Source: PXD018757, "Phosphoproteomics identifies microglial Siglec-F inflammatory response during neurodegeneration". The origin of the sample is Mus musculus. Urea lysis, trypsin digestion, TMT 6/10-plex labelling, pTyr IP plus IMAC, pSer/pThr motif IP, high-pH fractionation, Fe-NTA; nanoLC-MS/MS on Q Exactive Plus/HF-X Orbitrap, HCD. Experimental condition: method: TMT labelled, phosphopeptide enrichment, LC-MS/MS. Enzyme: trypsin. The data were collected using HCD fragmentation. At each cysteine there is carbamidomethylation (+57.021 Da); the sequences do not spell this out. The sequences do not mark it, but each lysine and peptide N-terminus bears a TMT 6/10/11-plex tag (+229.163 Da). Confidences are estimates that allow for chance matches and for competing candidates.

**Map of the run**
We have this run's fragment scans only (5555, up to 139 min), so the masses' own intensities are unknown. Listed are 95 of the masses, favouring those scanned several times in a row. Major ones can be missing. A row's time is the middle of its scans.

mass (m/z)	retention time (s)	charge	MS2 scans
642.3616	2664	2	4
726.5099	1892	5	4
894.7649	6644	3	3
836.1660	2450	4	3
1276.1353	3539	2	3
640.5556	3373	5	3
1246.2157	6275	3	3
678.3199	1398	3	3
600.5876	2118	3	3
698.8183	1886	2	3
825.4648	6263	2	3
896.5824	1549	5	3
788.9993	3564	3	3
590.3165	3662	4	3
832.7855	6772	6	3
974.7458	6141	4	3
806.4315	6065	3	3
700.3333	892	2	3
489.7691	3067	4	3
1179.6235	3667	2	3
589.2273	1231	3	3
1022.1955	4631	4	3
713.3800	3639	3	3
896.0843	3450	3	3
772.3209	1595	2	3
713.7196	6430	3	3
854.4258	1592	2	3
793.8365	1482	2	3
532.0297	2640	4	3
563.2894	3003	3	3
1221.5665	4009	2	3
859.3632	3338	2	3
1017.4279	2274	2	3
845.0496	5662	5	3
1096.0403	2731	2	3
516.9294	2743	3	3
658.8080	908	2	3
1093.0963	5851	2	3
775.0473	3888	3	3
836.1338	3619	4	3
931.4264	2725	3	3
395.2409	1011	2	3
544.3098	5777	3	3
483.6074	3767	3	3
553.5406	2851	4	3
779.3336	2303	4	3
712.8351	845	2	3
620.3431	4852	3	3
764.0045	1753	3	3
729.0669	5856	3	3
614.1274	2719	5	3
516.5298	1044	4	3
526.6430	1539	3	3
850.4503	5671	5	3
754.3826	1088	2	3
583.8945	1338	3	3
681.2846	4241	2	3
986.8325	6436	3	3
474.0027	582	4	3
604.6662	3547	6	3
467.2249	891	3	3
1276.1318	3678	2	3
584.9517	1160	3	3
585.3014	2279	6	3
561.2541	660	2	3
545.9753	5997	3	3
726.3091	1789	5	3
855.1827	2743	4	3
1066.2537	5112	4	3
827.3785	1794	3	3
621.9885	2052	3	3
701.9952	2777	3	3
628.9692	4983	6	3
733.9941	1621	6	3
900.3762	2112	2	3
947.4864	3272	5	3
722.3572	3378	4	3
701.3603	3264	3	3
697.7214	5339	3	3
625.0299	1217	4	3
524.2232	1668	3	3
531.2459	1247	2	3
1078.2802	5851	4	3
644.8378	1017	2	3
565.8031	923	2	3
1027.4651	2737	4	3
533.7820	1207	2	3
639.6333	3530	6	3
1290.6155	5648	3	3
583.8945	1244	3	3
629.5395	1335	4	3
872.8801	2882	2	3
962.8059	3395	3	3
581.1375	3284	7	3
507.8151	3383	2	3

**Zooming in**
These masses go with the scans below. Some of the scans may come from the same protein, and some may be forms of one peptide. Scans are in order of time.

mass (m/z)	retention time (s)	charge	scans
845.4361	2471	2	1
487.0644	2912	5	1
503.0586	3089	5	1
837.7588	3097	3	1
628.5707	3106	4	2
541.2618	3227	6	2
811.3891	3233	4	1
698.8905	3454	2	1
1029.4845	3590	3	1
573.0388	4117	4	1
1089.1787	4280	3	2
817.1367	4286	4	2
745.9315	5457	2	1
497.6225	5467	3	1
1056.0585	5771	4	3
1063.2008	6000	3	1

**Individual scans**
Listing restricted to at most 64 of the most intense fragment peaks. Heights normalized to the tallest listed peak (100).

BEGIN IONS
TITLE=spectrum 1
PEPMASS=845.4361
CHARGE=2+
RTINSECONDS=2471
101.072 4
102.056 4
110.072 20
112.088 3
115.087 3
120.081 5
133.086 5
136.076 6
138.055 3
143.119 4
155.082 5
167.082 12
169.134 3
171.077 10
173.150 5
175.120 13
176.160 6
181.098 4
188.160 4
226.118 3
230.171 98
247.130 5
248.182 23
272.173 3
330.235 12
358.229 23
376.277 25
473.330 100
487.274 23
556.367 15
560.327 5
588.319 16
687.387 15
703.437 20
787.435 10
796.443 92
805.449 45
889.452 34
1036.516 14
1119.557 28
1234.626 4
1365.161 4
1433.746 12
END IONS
Suggested sequence: QETVSDFT(+79.97)PK
Estimated confidence: near certain
From: Pre-mRNA-processing factor 40 homolog A (Prpf40a, Q9R1C7)
Peak identities:
m/z 101.072: Q immonium
m/z 102.056: E immonium
m/z 120.081: F immonium
m/z 230.171: cleaved tag
m/z 330.235: a1
m/z 358.229: b1
m/z 376.277: y1
m/z 473.330: y2
m/z 487.274: b2
m/z 556.367: y3-H3PO4
m/z 560.327: a3
m/z 588.319: b3
m/z 687.387: b4
m/z 703.437: y4-H3PO4
m/z 796.443: prec-H3PO4 2+
m/z 889.452: b6
m/z 1036.516: b7
m/z 1119.557: b8-H3PO4

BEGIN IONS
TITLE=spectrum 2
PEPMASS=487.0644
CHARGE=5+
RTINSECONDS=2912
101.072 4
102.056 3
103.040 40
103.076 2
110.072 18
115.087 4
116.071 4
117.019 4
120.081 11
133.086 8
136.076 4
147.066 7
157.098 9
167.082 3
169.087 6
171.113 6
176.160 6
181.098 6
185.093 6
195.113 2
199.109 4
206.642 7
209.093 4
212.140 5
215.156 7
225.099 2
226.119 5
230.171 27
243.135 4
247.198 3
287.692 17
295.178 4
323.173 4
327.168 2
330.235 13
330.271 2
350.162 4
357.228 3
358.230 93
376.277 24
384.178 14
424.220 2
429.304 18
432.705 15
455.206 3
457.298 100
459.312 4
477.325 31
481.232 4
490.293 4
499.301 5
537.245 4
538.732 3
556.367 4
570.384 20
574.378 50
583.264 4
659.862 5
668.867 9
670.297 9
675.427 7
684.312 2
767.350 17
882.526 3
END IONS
Suggested sequence: QVLPSGASHFT(+79.97)PPQTPTK
Estimated confidence: likely
Runners-up: QVLPSGAS(+79.97)HFTPPQTPTK - long shot
From: Caskin-1 (Caskin1, Q6P9K8)
Peak identities under the best match:
m/z 101.072: Q immonium
m/z 110.072: H immonium
m/z 120.081: F immonium
m/z 157.098: internal PS-CO
m/z 167.082: internal PS-H2O
m/z 171.113: internal TP-CO
m/z 181.098: internal TP-H2O
m/z 185.093: internal PS
m/z 195.113: internal PP
m/z 199.109: internal TP
m/z 225.099: internal SH
m/z 226.119: internal PQ
m/z 230.171: cleaved tag
m/z 287.692: y3 2+
m/z 323.173: internal PPQ
m/z 327.168: internal PQT
m/z 330.235: a1
m/z 358.230: b1
m/z 376.277: y1
m/z 424.220: internal PPQT
m/z 429.304: a2
m/z 457.298: b2
m/z 459.312: y2-H2O
m/z 477.325: y2
m/z 490.293: y7-H2O 2+
m/z 499.301: y7 2+
m/z 537.245: internal PSGASH
m/z 556.367: y3-H2O
m/z 570.384: b3
m/z 574.378: y3
m/z 668.867: b11-H3PO4 2+
m/z 675.427: y4
m/z 882.526: b7

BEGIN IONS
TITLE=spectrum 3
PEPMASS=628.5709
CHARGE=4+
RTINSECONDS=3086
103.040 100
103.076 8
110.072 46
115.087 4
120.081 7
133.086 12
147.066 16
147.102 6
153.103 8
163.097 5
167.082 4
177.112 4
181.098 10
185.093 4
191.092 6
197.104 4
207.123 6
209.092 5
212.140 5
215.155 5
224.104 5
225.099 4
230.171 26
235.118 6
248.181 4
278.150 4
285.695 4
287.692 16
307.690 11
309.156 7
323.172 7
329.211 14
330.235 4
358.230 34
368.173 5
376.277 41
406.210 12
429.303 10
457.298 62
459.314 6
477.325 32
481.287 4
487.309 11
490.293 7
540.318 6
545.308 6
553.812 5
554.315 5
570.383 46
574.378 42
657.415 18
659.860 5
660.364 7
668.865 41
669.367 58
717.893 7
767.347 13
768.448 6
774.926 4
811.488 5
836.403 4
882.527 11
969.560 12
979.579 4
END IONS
Suggested sequence: QVLPSGASHFT(+79.97)PPQT(+79.97)PTK
Estimated confidence: near certain
From: Caskin-1 (Caskin1, Q6P9K8)
Peak identities:
m/z 110.072: H immonium
m/z 120.081: F immonium
m/z 167.082: internal PS-H2O
m/z 185.093: internal PS
m/z 197.104: internal SH-CO
m/z 225.099: internal SH
m/z 230.171: cleaved tag
m/z 287.692: y3 2+
m/z 323.172: internal PPQ
m/z 329.211: y4-H3PO4 2+
m/z 330.235: a1
m/z 358.230: b1
m/z 376.277: y1
m/z 429.303: a2
m/z 457.298: b2
m/z 459.314: y2-H2O
m/z 477.325: y2
m/z 490.293: y7-H3PO4 2+
m/z 553.812: b9 2+
m/z 554.315: b9 2+ isotope
m/z 570.383: b3
m/z 574.378: y3
m/z 657.415: y4-H3PO4
m/z 668.865: b11-H3PO4 2+
m/z 669.367: b11-H3PO4 2+ isotope
m/z 811.488: b6
m/z 882.527: b7
m/z 969.560: b8
m/z 979.579: y7-H3PO4

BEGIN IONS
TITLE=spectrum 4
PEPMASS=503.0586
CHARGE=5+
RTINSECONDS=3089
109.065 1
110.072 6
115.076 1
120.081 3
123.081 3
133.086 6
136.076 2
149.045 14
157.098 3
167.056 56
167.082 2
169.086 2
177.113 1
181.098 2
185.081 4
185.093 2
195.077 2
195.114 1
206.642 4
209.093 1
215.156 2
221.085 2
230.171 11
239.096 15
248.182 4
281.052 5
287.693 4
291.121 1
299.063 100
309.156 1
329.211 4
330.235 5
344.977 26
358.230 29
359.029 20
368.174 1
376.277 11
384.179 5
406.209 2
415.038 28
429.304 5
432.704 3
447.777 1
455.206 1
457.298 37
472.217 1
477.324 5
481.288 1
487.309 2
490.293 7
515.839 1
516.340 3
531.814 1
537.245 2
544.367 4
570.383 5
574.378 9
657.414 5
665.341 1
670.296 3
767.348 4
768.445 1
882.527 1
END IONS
Same neutral mass as scan 3, in a different charge state and at about the same time. Shared peaks include scan 3's b1, b2, b3, b7, y1, y2, y3 and y3 2+.
Suggested sequence: QVLPSGASHFT(+79.97)PPQT(+79.97)PTK
Estimated confidence: likely
Runners-up: QVLPSGAS(+79.97)HFTPPQT(+79.97)PTK - long shot; QVLPS(+79.97)GASHFTPPQT(+79.97)PTK - long shot
From: Caskin-1 (Caskin1, Q6P9K8)
Peak identities under the best match:
m/z 110.072: H immonium
m/z 120.081: F immonium
m/z 230.171: cleaved tag
m/z 287.693: y3 2+
m/z 329.211: y4-H3PO4 2+
m/z 330.235: a1
m/z 358.230: b1
m/z 376.277: y1
m/z 429.304: a2
m/z 457.298: b2
m/z 477.324: y2
m/z 490.293: y7-H3PO4 2+
m/z 537.245: internal PSGASH
m/z 570.383: b3
m/z 574.378: y3
m/z 657.414: y4-H3PO4
m/z 882.527: b7

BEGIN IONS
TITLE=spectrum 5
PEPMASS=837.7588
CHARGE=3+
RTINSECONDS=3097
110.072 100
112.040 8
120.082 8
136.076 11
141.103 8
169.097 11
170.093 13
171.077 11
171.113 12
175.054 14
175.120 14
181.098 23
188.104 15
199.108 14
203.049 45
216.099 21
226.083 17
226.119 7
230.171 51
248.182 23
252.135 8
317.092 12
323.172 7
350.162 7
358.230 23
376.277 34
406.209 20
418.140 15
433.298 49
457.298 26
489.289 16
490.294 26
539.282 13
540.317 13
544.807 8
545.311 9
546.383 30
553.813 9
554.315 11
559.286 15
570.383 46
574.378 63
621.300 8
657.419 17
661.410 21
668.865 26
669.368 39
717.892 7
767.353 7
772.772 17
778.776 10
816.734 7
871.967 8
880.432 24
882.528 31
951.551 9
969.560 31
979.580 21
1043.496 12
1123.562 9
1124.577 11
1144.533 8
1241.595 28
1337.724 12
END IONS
The same neutral mass as scan 3, at another charge and at about the same time. Shared peaks include scan 3's b1, b2, b3, b7, b8, b9 2+, y1 and y3.
Suggested sequence: QVLPSGASHFT(+79.97)PPQT(+79.97)PTK
Estimated confidence: very likely
From: Caskin-1 (Caskin1, Q6P9K8)
Peak identities:
m/z 110.072: H immonium
m/z 120.082: F immonium
m/z 216.099: internal SGA
m/z 230.171: cleaved tag
m/z 323.172: internal PPQ
m/z 358.230: b1
m/z 376.277: y1
m/z 457.298: b2
m/z 490.294: y7-H3PO4 2+
m/z 539.282: y7 2+
m/z 544.807: b9-H2O 2+
m/z 545.311: b9-H2O 2+ isotope
m/z 553.813: b9 2+
m/z 554.315: b9 2+ isotope
m/z 570.383: b3
m/z 574.378: y3
m/z 657.419: y4-H3PO4
m/z 668.865: b11-H3PO4 2+
m/z 669.368: b11-H3PO4 2+ isotope
m/z 882.528: b7
m/z 951.551: b8-H2O
m/z 969.560: b8
m/z 979.580: y7-H3PO4

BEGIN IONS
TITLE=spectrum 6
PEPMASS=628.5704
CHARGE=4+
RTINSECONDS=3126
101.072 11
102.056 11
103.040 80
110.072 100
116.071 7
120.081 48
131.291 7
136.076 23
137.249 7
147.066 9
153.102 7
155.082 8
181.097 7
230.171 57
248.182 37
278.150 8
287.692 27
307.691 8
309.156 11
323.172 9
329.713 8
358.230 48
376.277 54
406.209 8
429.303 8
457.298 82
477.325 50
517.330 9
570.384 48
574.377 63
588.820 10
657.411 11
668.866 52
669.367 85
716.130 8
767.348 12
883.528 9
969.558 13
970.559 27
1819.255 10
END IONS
Same precursor as scan 3. Shared peaks include scan 3's b1, b2, b3, b8, y1, y2, y3 and y3 2+.
Suggested sequence: QVLPSGASHFT(+79.97)PPQT(+79.97)PTK
Estimated confidence: near certain
From: Caskin-1 (Caskin1, Q6P9K8)
Peak identities:
m/z 101.072: Q immonium
m/z 110.072: H immonium
m/z 120.081: F immonium
m/z 230.171: cleaved tag
m/z 287.692: y3 2+
m/z 323.172: internal PPQ
m/z 358.230: b1
m/z 376.277: y1
m/z 429.303: a2
m/z 457.298: b2
m/z 477.325: y2
m/z 570.384: b3
m/z 574.377: y3
m/z 657.411: y4-H3PO4
m/z 668.866: b11-H3PO4 2+
m/z 669.367: b11-H3PO4 2+ isotope
m/z 969.558: b8

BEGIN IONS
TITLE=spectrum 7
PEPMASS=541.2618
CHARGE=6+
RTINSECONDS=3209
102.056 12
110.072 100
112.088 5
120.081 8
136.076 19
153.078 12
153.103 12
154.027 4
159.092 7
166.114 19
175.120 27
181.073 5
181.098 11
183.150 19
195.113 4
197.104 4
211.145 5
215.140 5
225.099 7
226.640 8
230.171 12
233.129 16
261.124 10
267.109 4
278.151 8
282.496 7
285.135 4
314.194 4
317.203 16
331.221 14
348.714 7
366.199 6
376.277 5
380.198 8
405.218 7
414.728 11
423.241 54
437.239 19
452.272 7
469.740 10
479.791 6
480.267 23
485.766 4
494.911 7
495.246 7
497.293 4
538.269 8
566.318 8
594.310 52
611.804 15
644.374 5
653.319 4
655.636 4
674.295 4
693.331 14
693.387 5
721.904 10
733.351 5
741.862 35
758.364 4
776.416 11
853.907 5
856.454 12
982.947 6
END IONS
Suggested sequence: SYNVT(+79.97)PPPIEESHPYFHEIYSDRR
Estimated confidence: near certain
From: Bisphosphoglycerate mutase (Bpgm, P15327)
Peak identities:
m/z 102.056: E immonium
m/z 110.072: H immonium
m/z 112.088: R-NH3 immonium
m/z 120.081: F immonium
m/z 136.076: Y immonium
m/z 166.114: y2 2+
m/z 175.120: y1
m/z 183.150: internal PI-CO
m/z 195.113: internal PP
m/z 197.104: internal SH-CO
m/z 211.145: internal PI
m/z 225.099: internal SH
m/z 230.171: cleaved tag
m/z 233.129: internal PY-CO
m/z 261.124: internal PY
m/z 267.109: internal HE
m/z 285.135: internal FH
m/z 314.194: y2-NH3
m/z 317.203: b1
m/z 331.221: y2
m/z 405.218: y6 2+
m/z 437.239: internal PPIE
m/z 452.272: a2
m/z 469.740: y7 2+
m/z 480.267: b2
m/z 494.911: y11 3+
m/z 495.246: y11 3+ isotope
m/z 538.269: y8 2+
m/z 566.318: a3
m/z 594.310: b3
m/z 611.804: y9 2+
m/z 653.319: internal PPIEES
m/z 655.636: y15 3+
m/z 674.295: internal PYFHE
m/z 693.331: y10 2+
m/z 733.351: y11-NH3 2+
m/z 741.862: y11 2+
m/z 776.416: b5-H3PO4
m/z 853.907: y13 2+
m/z 982.947: y15 2+

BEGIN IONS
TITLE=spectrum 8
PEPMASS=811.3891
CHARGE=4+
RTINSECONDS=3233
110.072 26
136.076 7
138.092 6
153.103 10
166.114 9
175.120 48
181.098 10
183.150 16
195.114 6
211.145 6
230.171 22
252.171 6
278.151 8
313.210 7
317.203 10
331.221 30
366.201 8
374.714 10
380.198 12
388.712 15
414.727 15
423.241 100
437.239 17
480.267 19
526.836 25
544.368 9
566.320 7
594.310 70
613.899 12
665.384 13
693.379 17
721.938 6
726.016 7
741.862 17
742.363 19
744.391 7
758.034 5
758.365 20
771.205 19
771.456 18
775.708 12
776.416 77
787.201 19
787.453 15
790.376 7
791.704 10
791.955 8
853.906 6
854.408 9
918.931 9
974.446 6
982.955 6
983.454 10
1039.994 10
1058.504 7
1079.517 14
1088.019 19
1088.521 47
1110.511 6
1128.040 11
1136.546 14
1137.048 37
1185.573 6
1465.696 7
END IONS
The same neutral mass as scan 7, in a different charge state and at about the same time. The peaks in common include that scan's b2, b3, y1, y2, y2 2+, y11 2+, y13 2+ and y15 2+.
Suggested sequence: SYNVT(+79.97)PPPIEESHPYFHEIYSDRR
Estimated confidence: near certain
From: Bisphosphoglycerate mutase (Bpgm, P15327)
Peak identities:
m/z 110.072: H immonium
m/z 136.076: Y immonium
m/z 166.114: y2 2+
m/z 175.120: y1
m/z 183.150: internal PI-CO
m/z 195.114: internal PP
m/z 211.145: internal PI
m/z 230.171: cleaved tag
m/z 313.210: y2-H2O
m/z 317.203: b1
m/z 331.221: y2
m/z 437.239: internal PPIE
m/z 480.267: b2
m/z 566.320: a3
m/z 594.310: b3
m/z 665.384: a4
m/z 693.379: b4
m/z 741.862: y11 2+
m/z 742.363: y11 2+ isotope
m/z 758.034: y18 3+
m/z 776.416: b5-H3PO4
m/z 853.906: y13 2+
m/z 854.408: y13 2+ isotope
m/z 974.446: y15-NH3 2+
m/z 982.955: y15 2+
m/z 983.454: y15 2+ isotope
m/z 1058.504: y8-NH3
m/z 1088.019: y17 2+
m/z 1088.521: y17 2+ isotope
m/z 1128.040: y18-NH3 2+
m/z 1136.546: y18 2+
m/z 1137.048: y18 2+ isotope
m/z 1465.696: y11-NH3

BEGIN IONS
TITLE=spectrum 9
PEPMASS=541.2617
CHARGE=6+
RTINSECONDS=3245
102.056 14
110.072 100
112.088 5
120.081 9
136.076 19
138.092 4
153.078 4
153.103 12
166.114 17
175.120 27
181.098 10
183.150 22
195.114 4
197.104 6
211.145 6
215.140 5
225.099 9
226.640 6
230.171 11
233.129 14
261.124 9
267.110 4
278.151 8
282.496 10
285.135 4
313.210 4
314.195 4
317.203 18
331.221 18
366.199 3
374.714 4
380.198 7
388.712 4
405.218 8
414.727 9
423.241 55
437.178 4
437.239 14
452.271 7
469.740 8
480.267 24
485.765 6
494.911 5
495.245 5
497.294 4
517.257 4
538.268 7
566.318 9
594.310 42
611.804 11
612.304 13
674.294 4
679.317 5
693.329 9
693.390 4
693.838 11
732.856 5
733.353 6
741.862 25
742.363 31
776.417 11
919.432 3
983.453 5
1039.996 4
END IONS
The same precursor as scan 7. Shared peaks include that scan's y2 2+, y6 2+, y7 2+, y8 2+, y9 2+, y10 2+, y11 2+ and y11 3+.
Suggested sequence: SYNVT(+79.97)PPPIEESHPYFHEIYSDRR
Estimated confidence: near certain
From: Bisphosphoglycerate mutase (Bpgm, P15327)
Peak identities:
m/z 102.056: E immonium
m/z 110.072: H immonium
m/z 112.088: R-NH3 immonium
m/z 120.081: F immonium
m/z 136.076: Y immonium
m/z 166.114: y2 2+
m/z 175.120: y1
m/z 183.150: internal PI-CO
m/z 195.114: internal PP
m/z 197.104: internal SH-CO
m/z 211.145: internal PI
m/z 225.099: internal SH
m/z 230.171: cleaved tag
m/z 233.129: internal PY-CO
m/z 261.124: internal PY
m/z 267.110: internal HE
m/z 285.135: internal FH
m/z 313.210: y2-H2O
m/z 314.195: y2-NH3
m/z 317.203: b1
m/z 331.221: y2
m/z 405.218: y6 2+
m/z 437.239: internal PPIE
m/z 452.271: a2
m/z 469.740: y7 2+
m/z 480.267: b2
m/z 494.911: y11 3+
m/z 495.245: y11 3+ isotope
m/z 538.268: y8 2+
m/z 566.318: a3
m/z 594.310: b3
m/z 611.804: y9 2+
m/z 612.304: y9 2+ isotope
m/z 674.294: internal PYFHE
m/z 679.317: y5-NH3
m/z 693.329: y10 2+
m/z 732.856: y11-H2O 2+
m/z 733.353: y11-NH3 2+
m/z 741.862: y11 2+
m/z 742.363: y11 2+ isotope
m/z 776.417: b5-H3PO4

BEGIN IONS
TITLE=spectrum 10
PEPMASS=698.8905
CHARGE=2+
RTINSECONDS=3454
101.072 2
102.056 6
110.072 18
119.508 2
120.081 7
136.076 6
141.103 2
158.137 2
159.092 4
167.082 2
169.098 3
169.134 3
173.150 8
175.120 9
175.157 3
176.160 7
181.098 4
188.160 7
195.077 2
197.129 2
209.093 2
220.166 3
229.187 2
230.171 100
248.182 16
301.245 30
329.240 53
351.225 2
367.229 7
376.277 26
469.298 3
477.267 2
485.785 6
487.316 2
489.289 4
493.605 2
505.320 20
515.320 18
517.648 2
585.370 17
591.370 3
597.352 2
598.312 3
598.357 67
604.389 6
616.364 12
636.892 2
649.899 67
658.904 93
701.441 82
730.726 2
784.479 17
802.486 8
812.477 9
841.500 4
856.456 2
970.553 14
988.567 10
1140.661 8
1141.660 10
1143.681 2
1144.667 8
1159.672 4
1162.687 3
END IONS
Suggested sequence: VWT(+79.97)PVEK
Estimated confidence: near certain
From: Protein FAM53B (Fam53b, Q8BGR5)
Peak identities:
m/z 102.056: E immonium
m/z 159.092: W immonium
m/z 169.134: internal PV-CO
m/z 197.129: internal PV
m/z 230.171: cleaved tag
m/z 301.245: a1
m/z 329.240: b1
m/z 351.225: y4 2+
m/z 376.277: y1
m/z 485.785: y6-H3PO4 2+
m/z 505.320: y2
m/z 515.320: b2
m/z 598.357: b3-H3PO4
m/z 604.389: y3
m/z 649.899: prec-H3PO4 2+
m/z 701.441: y4
m/z 784.479: y5-H3PO4
m/z 970.553: y6-H3PO4

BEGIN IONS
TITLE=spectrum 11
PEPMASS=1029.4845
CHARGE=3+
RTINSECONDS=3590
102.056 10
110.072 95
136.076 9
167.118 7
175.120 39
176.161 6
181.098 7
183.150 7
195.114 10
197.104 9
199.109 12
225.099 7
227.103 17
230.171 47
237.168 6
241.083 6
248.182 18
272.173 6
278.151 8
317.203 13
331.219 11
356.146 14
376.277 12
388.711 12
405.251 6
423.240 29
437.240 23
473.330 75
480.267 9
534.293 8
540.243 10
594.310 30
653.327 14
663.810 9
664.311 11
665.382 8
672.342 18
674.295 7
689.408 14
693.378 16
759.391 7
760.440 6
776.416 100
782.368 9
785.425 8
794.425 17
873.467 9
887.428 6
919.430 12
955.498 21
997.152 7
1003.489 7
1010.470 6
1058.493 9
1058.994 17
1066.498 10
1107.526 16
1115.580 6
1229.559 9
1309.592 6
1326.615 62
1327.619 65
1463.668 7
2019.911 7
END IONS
Compared with scan 9, this peptide measures about 156.09 Da lighter. Shared peaks include scan 9's b1, b2, b3 and y1. Shifted by that mass, divided by the ion's charge: that scan's y11 2+ to 663.810 (y10 2+ here).
Suggested sequence: SYNVT(+79.97)PPPIEESHPYFHEIYSDR
Estimated confidence: near certain
From: Bisphosphoglycerate mutase (Bpgm, P15327)
Peak identities:
m/z 102.056: E immonium
m/z 110.072: H immonium
m/z 136.076: Y immonium
m/z 167.118: internal PP-CO
m/z 175.120: y1
m/z 195.114: internal PP
m/z 197.104: internal SH-CO
m/z 225.099: internal SH
m/z 230.171: cleaved tag
m/z 317.203: b1
m/z 405.251: internal PPPI
m/z 437.240: internal PPIE
m/z 480.267: b2
m/z 534.293: internal PPPIE
m/z 540.243: y4
m/z 594.310: b3
m/z 653.327: y5
m/z 663.810: y10 2+
m/z 664.311: y10 2+ isotope
m/z 665.382: a4
m/z 674.295: internal PYFHE
m/z 693.378: b4
m/z 776.416: b5-H3PO4
m/z 782.368: y6
m/z 873.467: b6-H3PO4
m/z 919.430: y7
m/z 1058.493: y17 2+
m/z 1058.994: y17 2+ isotope
m/z 1066.498: y8
m/z 1229.559: y9
m/z 1309.592: y10-NH3
m/z 1326.615: y10
m/z 1327.619: y10 isotope
m/z 1463.668: y11

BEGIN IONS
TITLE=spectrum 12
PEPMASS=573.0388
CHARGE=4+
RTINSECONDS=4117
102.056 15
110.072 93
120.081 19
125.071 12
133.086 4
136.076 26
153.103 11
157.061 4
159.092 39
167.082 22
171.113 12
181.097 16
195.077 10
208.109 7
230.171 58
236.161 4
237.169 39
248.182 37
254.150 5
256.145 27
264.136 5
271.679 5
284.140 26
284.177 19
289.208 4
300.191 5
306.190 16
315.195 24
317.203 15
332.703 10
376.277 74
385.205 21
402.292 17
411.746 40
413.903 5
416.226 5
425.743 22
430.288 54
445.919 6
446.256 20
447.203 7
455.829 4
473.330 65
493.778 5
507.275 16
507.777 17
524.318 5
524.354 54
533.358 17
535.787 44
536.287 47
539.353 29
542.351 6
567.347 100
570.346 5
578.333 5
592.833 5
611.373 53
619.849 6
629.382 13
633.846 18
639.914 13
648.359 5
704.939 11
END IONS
Suggested sequence: SLHPWYGIT(+79.97)PTSS(+79.97)PK
Estimated confidence: very likely
From: MICAL-like protein 1 (Micall1, Q8BGT6)
Peak identities:
m/z 110.072: H immonium
m/z 136.076: Y immonium
m/z 159.092: W immonium
m/z 171.113: internal GI
m/z 230.171: cleaved tag
m/z 237.169: y2 2+
m/z 256.145: internal PW-CO
m/z 271.679: y3-H3PO4 2+
m/z 284.140: internal PW
m/z 284.177: b3 2+
m/z 289.208: a1
m/z 315.195: y4-H3PO4 2+
m/z 317.203: b1
m/z 332.703: b4 2+
m/z 376.277: y1
m/z 402.292: a2
m/z 425.743: b5 2+
m/z 430.288: b2
m/z 447.203: internal PWY
m/z 473.330: y2
m/z 507.275: b6 2+
m/z 507.777: b6 2+ isotope
m/z 535.787: b7 2+
m/z 536.287: b7 2+ isotope
m/z 539.353: a3
m/z 542.351: y3-H3PO4
m/z 567.347: b3
m/z 629.382: y4-H3PO4
m/z 633.846: b9-H3PO4 2+

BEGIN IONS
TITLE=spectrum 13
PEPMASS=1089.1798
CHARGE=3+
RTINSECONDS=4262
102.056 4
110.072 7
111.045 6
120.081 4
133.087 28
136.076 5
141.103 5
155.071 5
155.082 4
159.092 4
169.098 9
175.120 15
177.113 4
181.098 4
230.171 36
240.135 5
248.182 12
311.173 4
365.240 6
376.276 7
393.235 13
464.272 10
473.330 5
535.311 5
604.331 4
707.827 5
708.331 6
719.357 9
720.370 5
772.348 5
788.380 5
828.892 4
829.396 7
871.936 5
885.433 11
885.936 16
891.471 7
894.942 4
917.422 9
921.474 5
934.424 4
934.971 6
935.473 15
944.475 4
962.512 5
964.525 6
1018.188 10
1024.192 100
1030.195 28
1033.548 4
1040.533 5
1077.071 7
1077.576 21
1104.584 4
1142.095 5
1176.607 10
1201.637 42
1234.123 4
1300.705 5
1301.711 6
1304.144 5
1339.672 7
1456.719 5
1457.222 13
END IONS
Suggested sequence: YAAS(+79.97)DS(+79.97)EPERDELLVPAAAGPYATVQR
Estimated confidence: near certain
From: Caskin-1 (Caskin1, Q6P9K8)
Peak identities:
m/z 102.056: E immonium
m/z 136.076: Y immonium
m/z 175.120: y1
m/z 230.171: cleaved tag
m/z 240.135: internal PAA
m/z 311.173: internal PAAA
m/z 365.240: a1
m/z 393.235: b1
m/z 464.272: b2
m/z 535.311: b3
m/z 604.331: b4-H3PO4
m/z 719.357: b5-H3PO4
m/z 720.370: y6-NH3
m/z 891.471: y8
m/z 934.424: b14-H3PO4 2+
m/z 962.512: y9
m/z 1033.548: y10
m/z 1077.071: y20 2+
m/z 1104.584: y11
m/z 1201.637: y12
m/z 1300.705: y13
m/z 1301.711: y13 isotope

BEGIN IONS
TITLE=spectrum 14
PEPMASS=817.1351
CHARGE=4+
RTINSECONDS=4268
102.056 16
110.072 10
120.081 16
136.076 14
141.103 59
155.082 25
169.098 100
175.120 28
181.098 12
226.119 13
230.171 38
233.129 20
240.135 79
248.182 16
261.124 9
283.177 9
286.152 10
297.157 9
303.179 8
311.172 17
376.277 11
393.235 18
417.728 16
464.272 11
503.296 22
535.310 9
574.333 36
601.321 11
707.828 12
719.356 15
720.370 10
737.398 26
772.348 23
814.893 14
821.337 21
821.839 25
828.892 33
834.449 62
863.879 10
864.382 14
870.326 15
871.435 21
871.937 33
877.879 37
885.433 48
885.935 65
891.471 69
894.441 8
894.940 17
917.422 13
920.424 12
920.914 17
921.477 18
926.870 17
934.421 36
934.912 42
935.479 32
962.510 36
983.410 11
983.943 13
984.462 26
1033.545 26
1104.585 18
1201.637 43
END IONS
Same neutral mass as scan 13, at another charge and at about the same time. The peaks in common include that scan's b2, b3, y1, y8, y9, y10, y11 and y12.
Suggested sequence: YAAS(+79.97)DS(+79.97)EPERDELLVPAAAGPYATVQR
Estimated confidence: near certain
From: Caskin-1 (Caskin1, Q6P9K8)
Peak identities:
m/z 102.056: E immonium
m/z 136.076: Y immonium
m/z 141.103: internal PA-CO
m/z 155.082: internal GP
m/z 169.098: internal PA
m/z 175.120: y1
m/z 226.119: internal AGP
m/z 230.171: cleaved tag
m/z 233.129: internal PY-CO
m/z 240.135: internal PAA
m/z 261.124: internal PY
m/z 286.152: y2-NH3
m/z 297.157: internal AAGP
m/z 303.179: y2
m/z 311.172: internal PAAA
m/z 393.235: b1
m/z 417.728: y7 2+
m/z 464.272: b2
m/z 503.296: y4
m/z 535.310: b3
m/z 574.333: y5
m/z 601.321: y12 2+
m/z 719.356: b5-H3PO4
m/z 720.370: y6-NH3
m/z 737.398: y6
m/z 821.337: b12-H3PO4 2+
m/z 821.839: b12-H3PO4 2+ isotope
m/z 834.449: y7
m/z 870.326: b12 2+
m/z 877.879: b13-H3PO4 2+
m/z 891.471: y8
m/z 926.870: b13 2+
m/z 934.421: b14-H3PO4 2+
m/z 962.510: y9
m/z 983.410: b14 2+
m/z 1033.545: y10
m/z 1104.585: y11
m/z 1201.637: y12

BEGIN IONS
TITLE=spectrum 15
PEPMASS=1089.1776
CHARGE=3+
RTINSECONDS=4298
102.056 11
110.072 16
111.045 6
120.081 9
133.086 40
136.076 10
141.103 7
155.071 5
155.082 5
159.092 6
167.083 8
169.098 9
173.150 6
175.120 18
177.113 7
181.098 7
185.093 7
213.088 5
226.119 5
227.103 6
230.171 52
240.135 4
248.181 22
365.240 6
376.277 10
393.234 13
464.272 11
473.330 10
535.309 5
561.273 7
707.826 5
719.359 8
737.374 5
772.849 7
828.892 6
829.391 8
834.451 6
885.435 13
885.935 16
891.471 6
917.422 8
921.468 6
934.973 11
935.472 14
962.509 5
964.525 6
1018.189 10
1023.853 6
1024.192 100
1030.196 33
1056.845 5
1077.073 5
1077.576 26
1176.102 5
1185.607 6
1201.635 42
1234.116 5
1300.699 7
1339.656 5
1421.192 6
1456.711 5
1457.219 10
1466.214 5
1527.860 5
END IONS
The same neutral mass as scan 14, in a different charge state. Recurring here: scan 14's b1, b2, b3, y1, y7, y8, y9 and y12.
Suggested sequence: YAAS(+79.97)DS(+79.97)EPERDELLVPAAAGPYATVQR
Estimated confidence: very likely
From: Caskin-1 (Caskin1, Q6P9K8)
Peak identities:
m/z 102.056: E immonium
m/z 136.076: Y immonium
m/z 175.120: y1
m/z 230.171: cleaved tag
m/z 365.240: a1
m/z 393.234: b1
m/z 464.272: b2
m/z 535.309: b3
m/z 719.359: b5-H3PO4
m/z 834.451: y7
m/z 891.471: y8
m/z 962.509: y9
m/z 1077.073: y20 2+
m/z 1176.102: y22-H3PO4 2+
m/z 1201.635: y12
m/z 1300.699: y13

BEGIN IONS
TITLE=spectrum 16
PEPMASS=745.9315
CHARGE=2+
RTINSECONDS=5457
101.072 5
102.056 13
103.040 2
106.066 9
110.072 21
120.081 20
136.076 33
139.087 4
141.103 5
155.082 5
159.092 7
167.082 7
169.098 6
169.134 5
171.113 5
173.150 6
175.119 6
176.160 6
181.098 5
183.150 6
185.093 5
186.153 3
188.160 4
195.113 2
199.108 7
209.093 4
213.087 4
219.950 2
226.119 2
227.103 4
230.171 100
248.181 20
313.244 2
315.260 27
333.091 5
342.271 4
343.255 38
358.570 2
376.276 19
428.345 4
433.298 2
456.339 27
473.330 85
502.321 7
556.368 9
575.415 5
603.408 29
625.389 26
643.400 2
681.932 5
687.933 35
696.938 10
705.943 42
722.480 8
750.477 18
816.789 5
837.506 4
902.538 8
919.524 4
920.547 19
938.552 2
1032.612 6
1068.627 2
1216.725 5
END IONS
Suggested sequence: ILFFST(+79.97)PK
Estimated confidence: near certain
From: 26S proteasome non-ATPase regulatory subunit 8 (Psmd8, Q9CX56)
Peak identities:
m/z 120.081: F immonium
m/z 230.171: cleaved tag
m/z 315.260: a1
m/z 343.255: b1
m/z 376.276: y1
m/z 428.345: a2
m/z 456.339: b2
m/z 473.330: y2
m/z 556.368: y3-H3PO4
m/z 575.415: a3
m/z 603.408: b3
m/z 643.400: y4-H3PO4
m/z 696.938: prec-H3PO4 2+
m/z 722.480: a4
m/z 750.477: b4
m/z 837.506: b5
m/z 920.547: b6-H3PO4

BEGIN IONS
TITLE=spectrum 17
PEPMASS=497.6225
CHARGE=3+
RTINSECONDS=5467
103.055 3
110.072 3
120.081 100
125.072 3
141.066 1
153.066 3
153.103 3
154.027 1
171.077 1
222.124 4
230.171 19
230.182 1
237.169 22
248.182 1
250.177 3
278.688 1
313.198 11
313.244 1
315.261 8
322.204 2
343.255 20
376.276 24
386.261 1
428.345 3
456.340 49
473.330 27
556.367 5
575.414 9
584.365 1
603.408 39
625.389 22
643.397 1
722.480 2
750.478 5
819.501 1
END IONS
The same neutral mass as scan 16, in a different charge state and at about the same time. The peaks in common include that scan's b1, b2, b3, b4, y1 and y2.
Suggested sequence: ILFFST(+79.97)PK
Estimated confidence: near certain
From: 26S proteasome non-ATPase regulatory subunit 8 (Psmd8, Q9CX56)
Peak identities:
m/z 120.081: F immonium
m/z 230.171: cleaved tag
m/z 237.169: y2 2+
m/z 278.688: y3-H3PO4 2+
m/z 315.261: a1
m/z 322.204: y4-H3PO4 2+
m/z 343.255: b1
m/z 376.276: y1
m/z 428.345: a2
m/z 456.340: b2
m/z 473.330: y2
m/z 556.367: y3-H3PO4
m/z 575.414: a3
m/z 603.408: b3
m/z 643.397: y4-H3PO4
m/z 722.480: a4
m/z 750.478: b4
m/z 819.501: b5-H2O

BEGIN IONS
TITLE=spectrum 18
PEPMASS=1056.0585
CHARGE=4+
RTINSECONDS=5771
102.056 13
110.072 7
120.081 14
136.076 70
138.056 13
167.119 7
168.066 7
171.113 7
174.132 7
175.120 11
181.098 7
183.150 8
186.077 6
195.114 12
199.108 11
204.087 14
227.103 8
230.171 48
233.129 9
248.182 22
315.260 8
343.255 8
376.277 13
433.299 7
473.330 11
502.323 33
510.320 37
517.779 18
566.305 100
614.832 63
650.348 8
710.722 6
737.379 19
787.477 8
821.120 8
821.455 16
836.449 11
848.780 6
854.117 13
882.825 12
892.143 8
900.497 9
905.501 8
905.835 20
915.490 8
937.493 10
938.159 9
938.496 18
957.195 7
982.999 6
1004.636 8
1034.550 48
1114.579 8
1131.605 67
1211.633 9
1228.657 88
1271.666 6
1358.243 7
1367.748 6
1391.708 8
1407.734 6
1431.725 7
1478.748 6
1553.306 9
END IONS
Suggested sequence: YQNTSPPRSKPDHVGPAPGEQSAHESHAARPGRSR with an M+1 precursor
Estimated confidence: long shot
Runners-up: AASEVAGLGAGTPSPSESSALCASKSDESLPDGLSPK with an M+3 precursor - long shot
Peak identities under the best match:
m/z 102.056: E immonium
m/z 110.072: H immonium
m/z 136.076: Y immonium
m/z 175.120: y1
m/z 230.171: cleaved tag
m/z 915.490: b12 2+
m/z 1431.725: y13

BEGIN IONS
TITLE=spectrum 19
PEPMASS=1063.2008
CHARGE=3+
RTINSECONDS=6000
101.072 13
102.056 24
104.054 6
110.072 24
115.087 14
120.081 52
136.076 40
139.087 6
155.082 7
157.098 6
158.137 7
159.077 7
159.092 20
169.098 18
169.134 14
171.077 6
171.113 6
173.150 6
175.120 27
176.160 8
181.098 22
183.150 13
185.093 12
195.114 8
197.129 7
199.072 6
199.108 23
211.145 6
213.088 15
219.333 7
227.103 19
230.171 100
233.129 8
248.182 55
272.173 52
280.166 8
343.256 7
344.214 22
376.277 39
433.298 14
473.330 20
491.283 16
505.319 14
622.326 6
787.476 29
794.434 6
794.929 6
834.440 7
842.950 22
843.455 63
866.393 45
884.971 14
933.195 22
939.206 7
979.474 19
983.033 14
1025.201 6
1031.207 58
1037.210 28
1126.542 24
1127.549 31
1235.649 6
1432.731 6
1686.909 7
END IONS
Suggested sequence: NFMEDIFPVT(+79.97)PPELEETIRDEK
Estimated confidence: near certain
From: Ligand-dependent nuclear receptor-interacting factor 1 (Lrif1, Q8CDD9)
Peak identities:
m/z 102.056: E immonium
m/z 104.054: M immonium
m/z 120.081: F immonium
m/z 230.171: cleaved tag
m/z 344.214: b1
m/z 376.277: y1
m/z 491.283: b2
m/z 505.319: y2
m/z 622.326: b3
m/z 794.434: y11 2+
m/z 794.929: y11 2+ isotope
m/z 834.440: y12-NH3 2+
m/z 842.950: y12 2+
m/z 866.393: b5
m/z 979.474: b6
m/z 1126.542: b7
m/z 1127.549: b7 isotope
m/z 1235.649: b19-H3PO4 2+

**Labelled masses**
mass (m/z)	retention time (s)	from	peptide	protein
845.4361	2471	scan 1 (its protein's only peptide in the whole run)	QETVSDFT(+79.97)PK	Prpf40a (rests on one peptide)
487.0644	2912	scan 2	QVLPSGASHFT(+79.97)PPQTPTK (site uncertain)	Caskin1
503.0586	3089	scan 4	QVLPSGASHFT(+79.97)PPQT(+79.97)PTK (site uncertain)	Caskin1
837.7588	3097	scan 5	QVLPSGASHFT(+79.97)PPQT(+79.97)PTK	Caskin1
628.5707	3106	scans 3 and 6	QVLPSGASHFT(+79.97)PPQT(+79.97)PTK	Caskin1
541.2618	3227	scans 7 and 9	SYNVT(+79.97)PPPIEESHPYFHEIYSDRR	Bpgm
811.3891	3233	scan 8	SYNVT(+79.97)PPPIEESHPYFHEIYSDRR	Bpgm
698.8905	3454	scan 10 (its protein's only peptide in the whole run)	VWT(+79.97)PVEK	Fam53b (rests on one peptide)
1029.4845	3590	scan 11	SYNVT(+79.97)PPPIEESHPYFHEIYSDR	Bpgm
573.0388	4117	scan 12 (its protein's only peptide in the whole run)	SLHPWYGIT(+79.97)PTSS(+79.97)PK	Micall1 (rests on one peptide)
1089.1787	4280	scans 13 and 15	YAAS(+79.97)DS(+79.97)EPERDELLVPAAAGPYATVQR	Caskin1
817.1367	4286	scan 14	YAAS(+79.97)DS(+79.97)EPERDELLVPAAAGPYATVQR	Caskin1
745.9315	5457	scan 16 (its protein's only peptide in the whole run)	ILFFST(+79.97)PK	Psmd8 (rests on one peptide)
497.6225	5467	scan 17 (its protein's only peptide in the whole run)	ILFFST(+79.97)PK	Psmd8 (rests on one peptide)
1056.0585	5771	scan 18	YQNTSPPRSKPDHVGPAPGEQSAHESHAARPGRSR with an M+1 precursor (only a guess)	-
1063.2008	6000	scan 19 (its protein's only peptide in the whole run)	NFMEDIFPVT(+79.97)PPELEETIRDEK	Lrif1 (rests on one peptide)

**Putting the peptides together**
- Scans 2, 3, 4, 5, 6, 13, 14 and 15: 2 peptides of Caskin-1 (Caskin1, Q6P9K8). These scans cover residues 769-786 and 888-914 of its 1431 residues.
- Scans 7, 8, 9 and 11: 2 peptides of Bisphosphoglycerate mutase (Bpgm, P15327). These scans cover residues 118-141 of its 259 residues.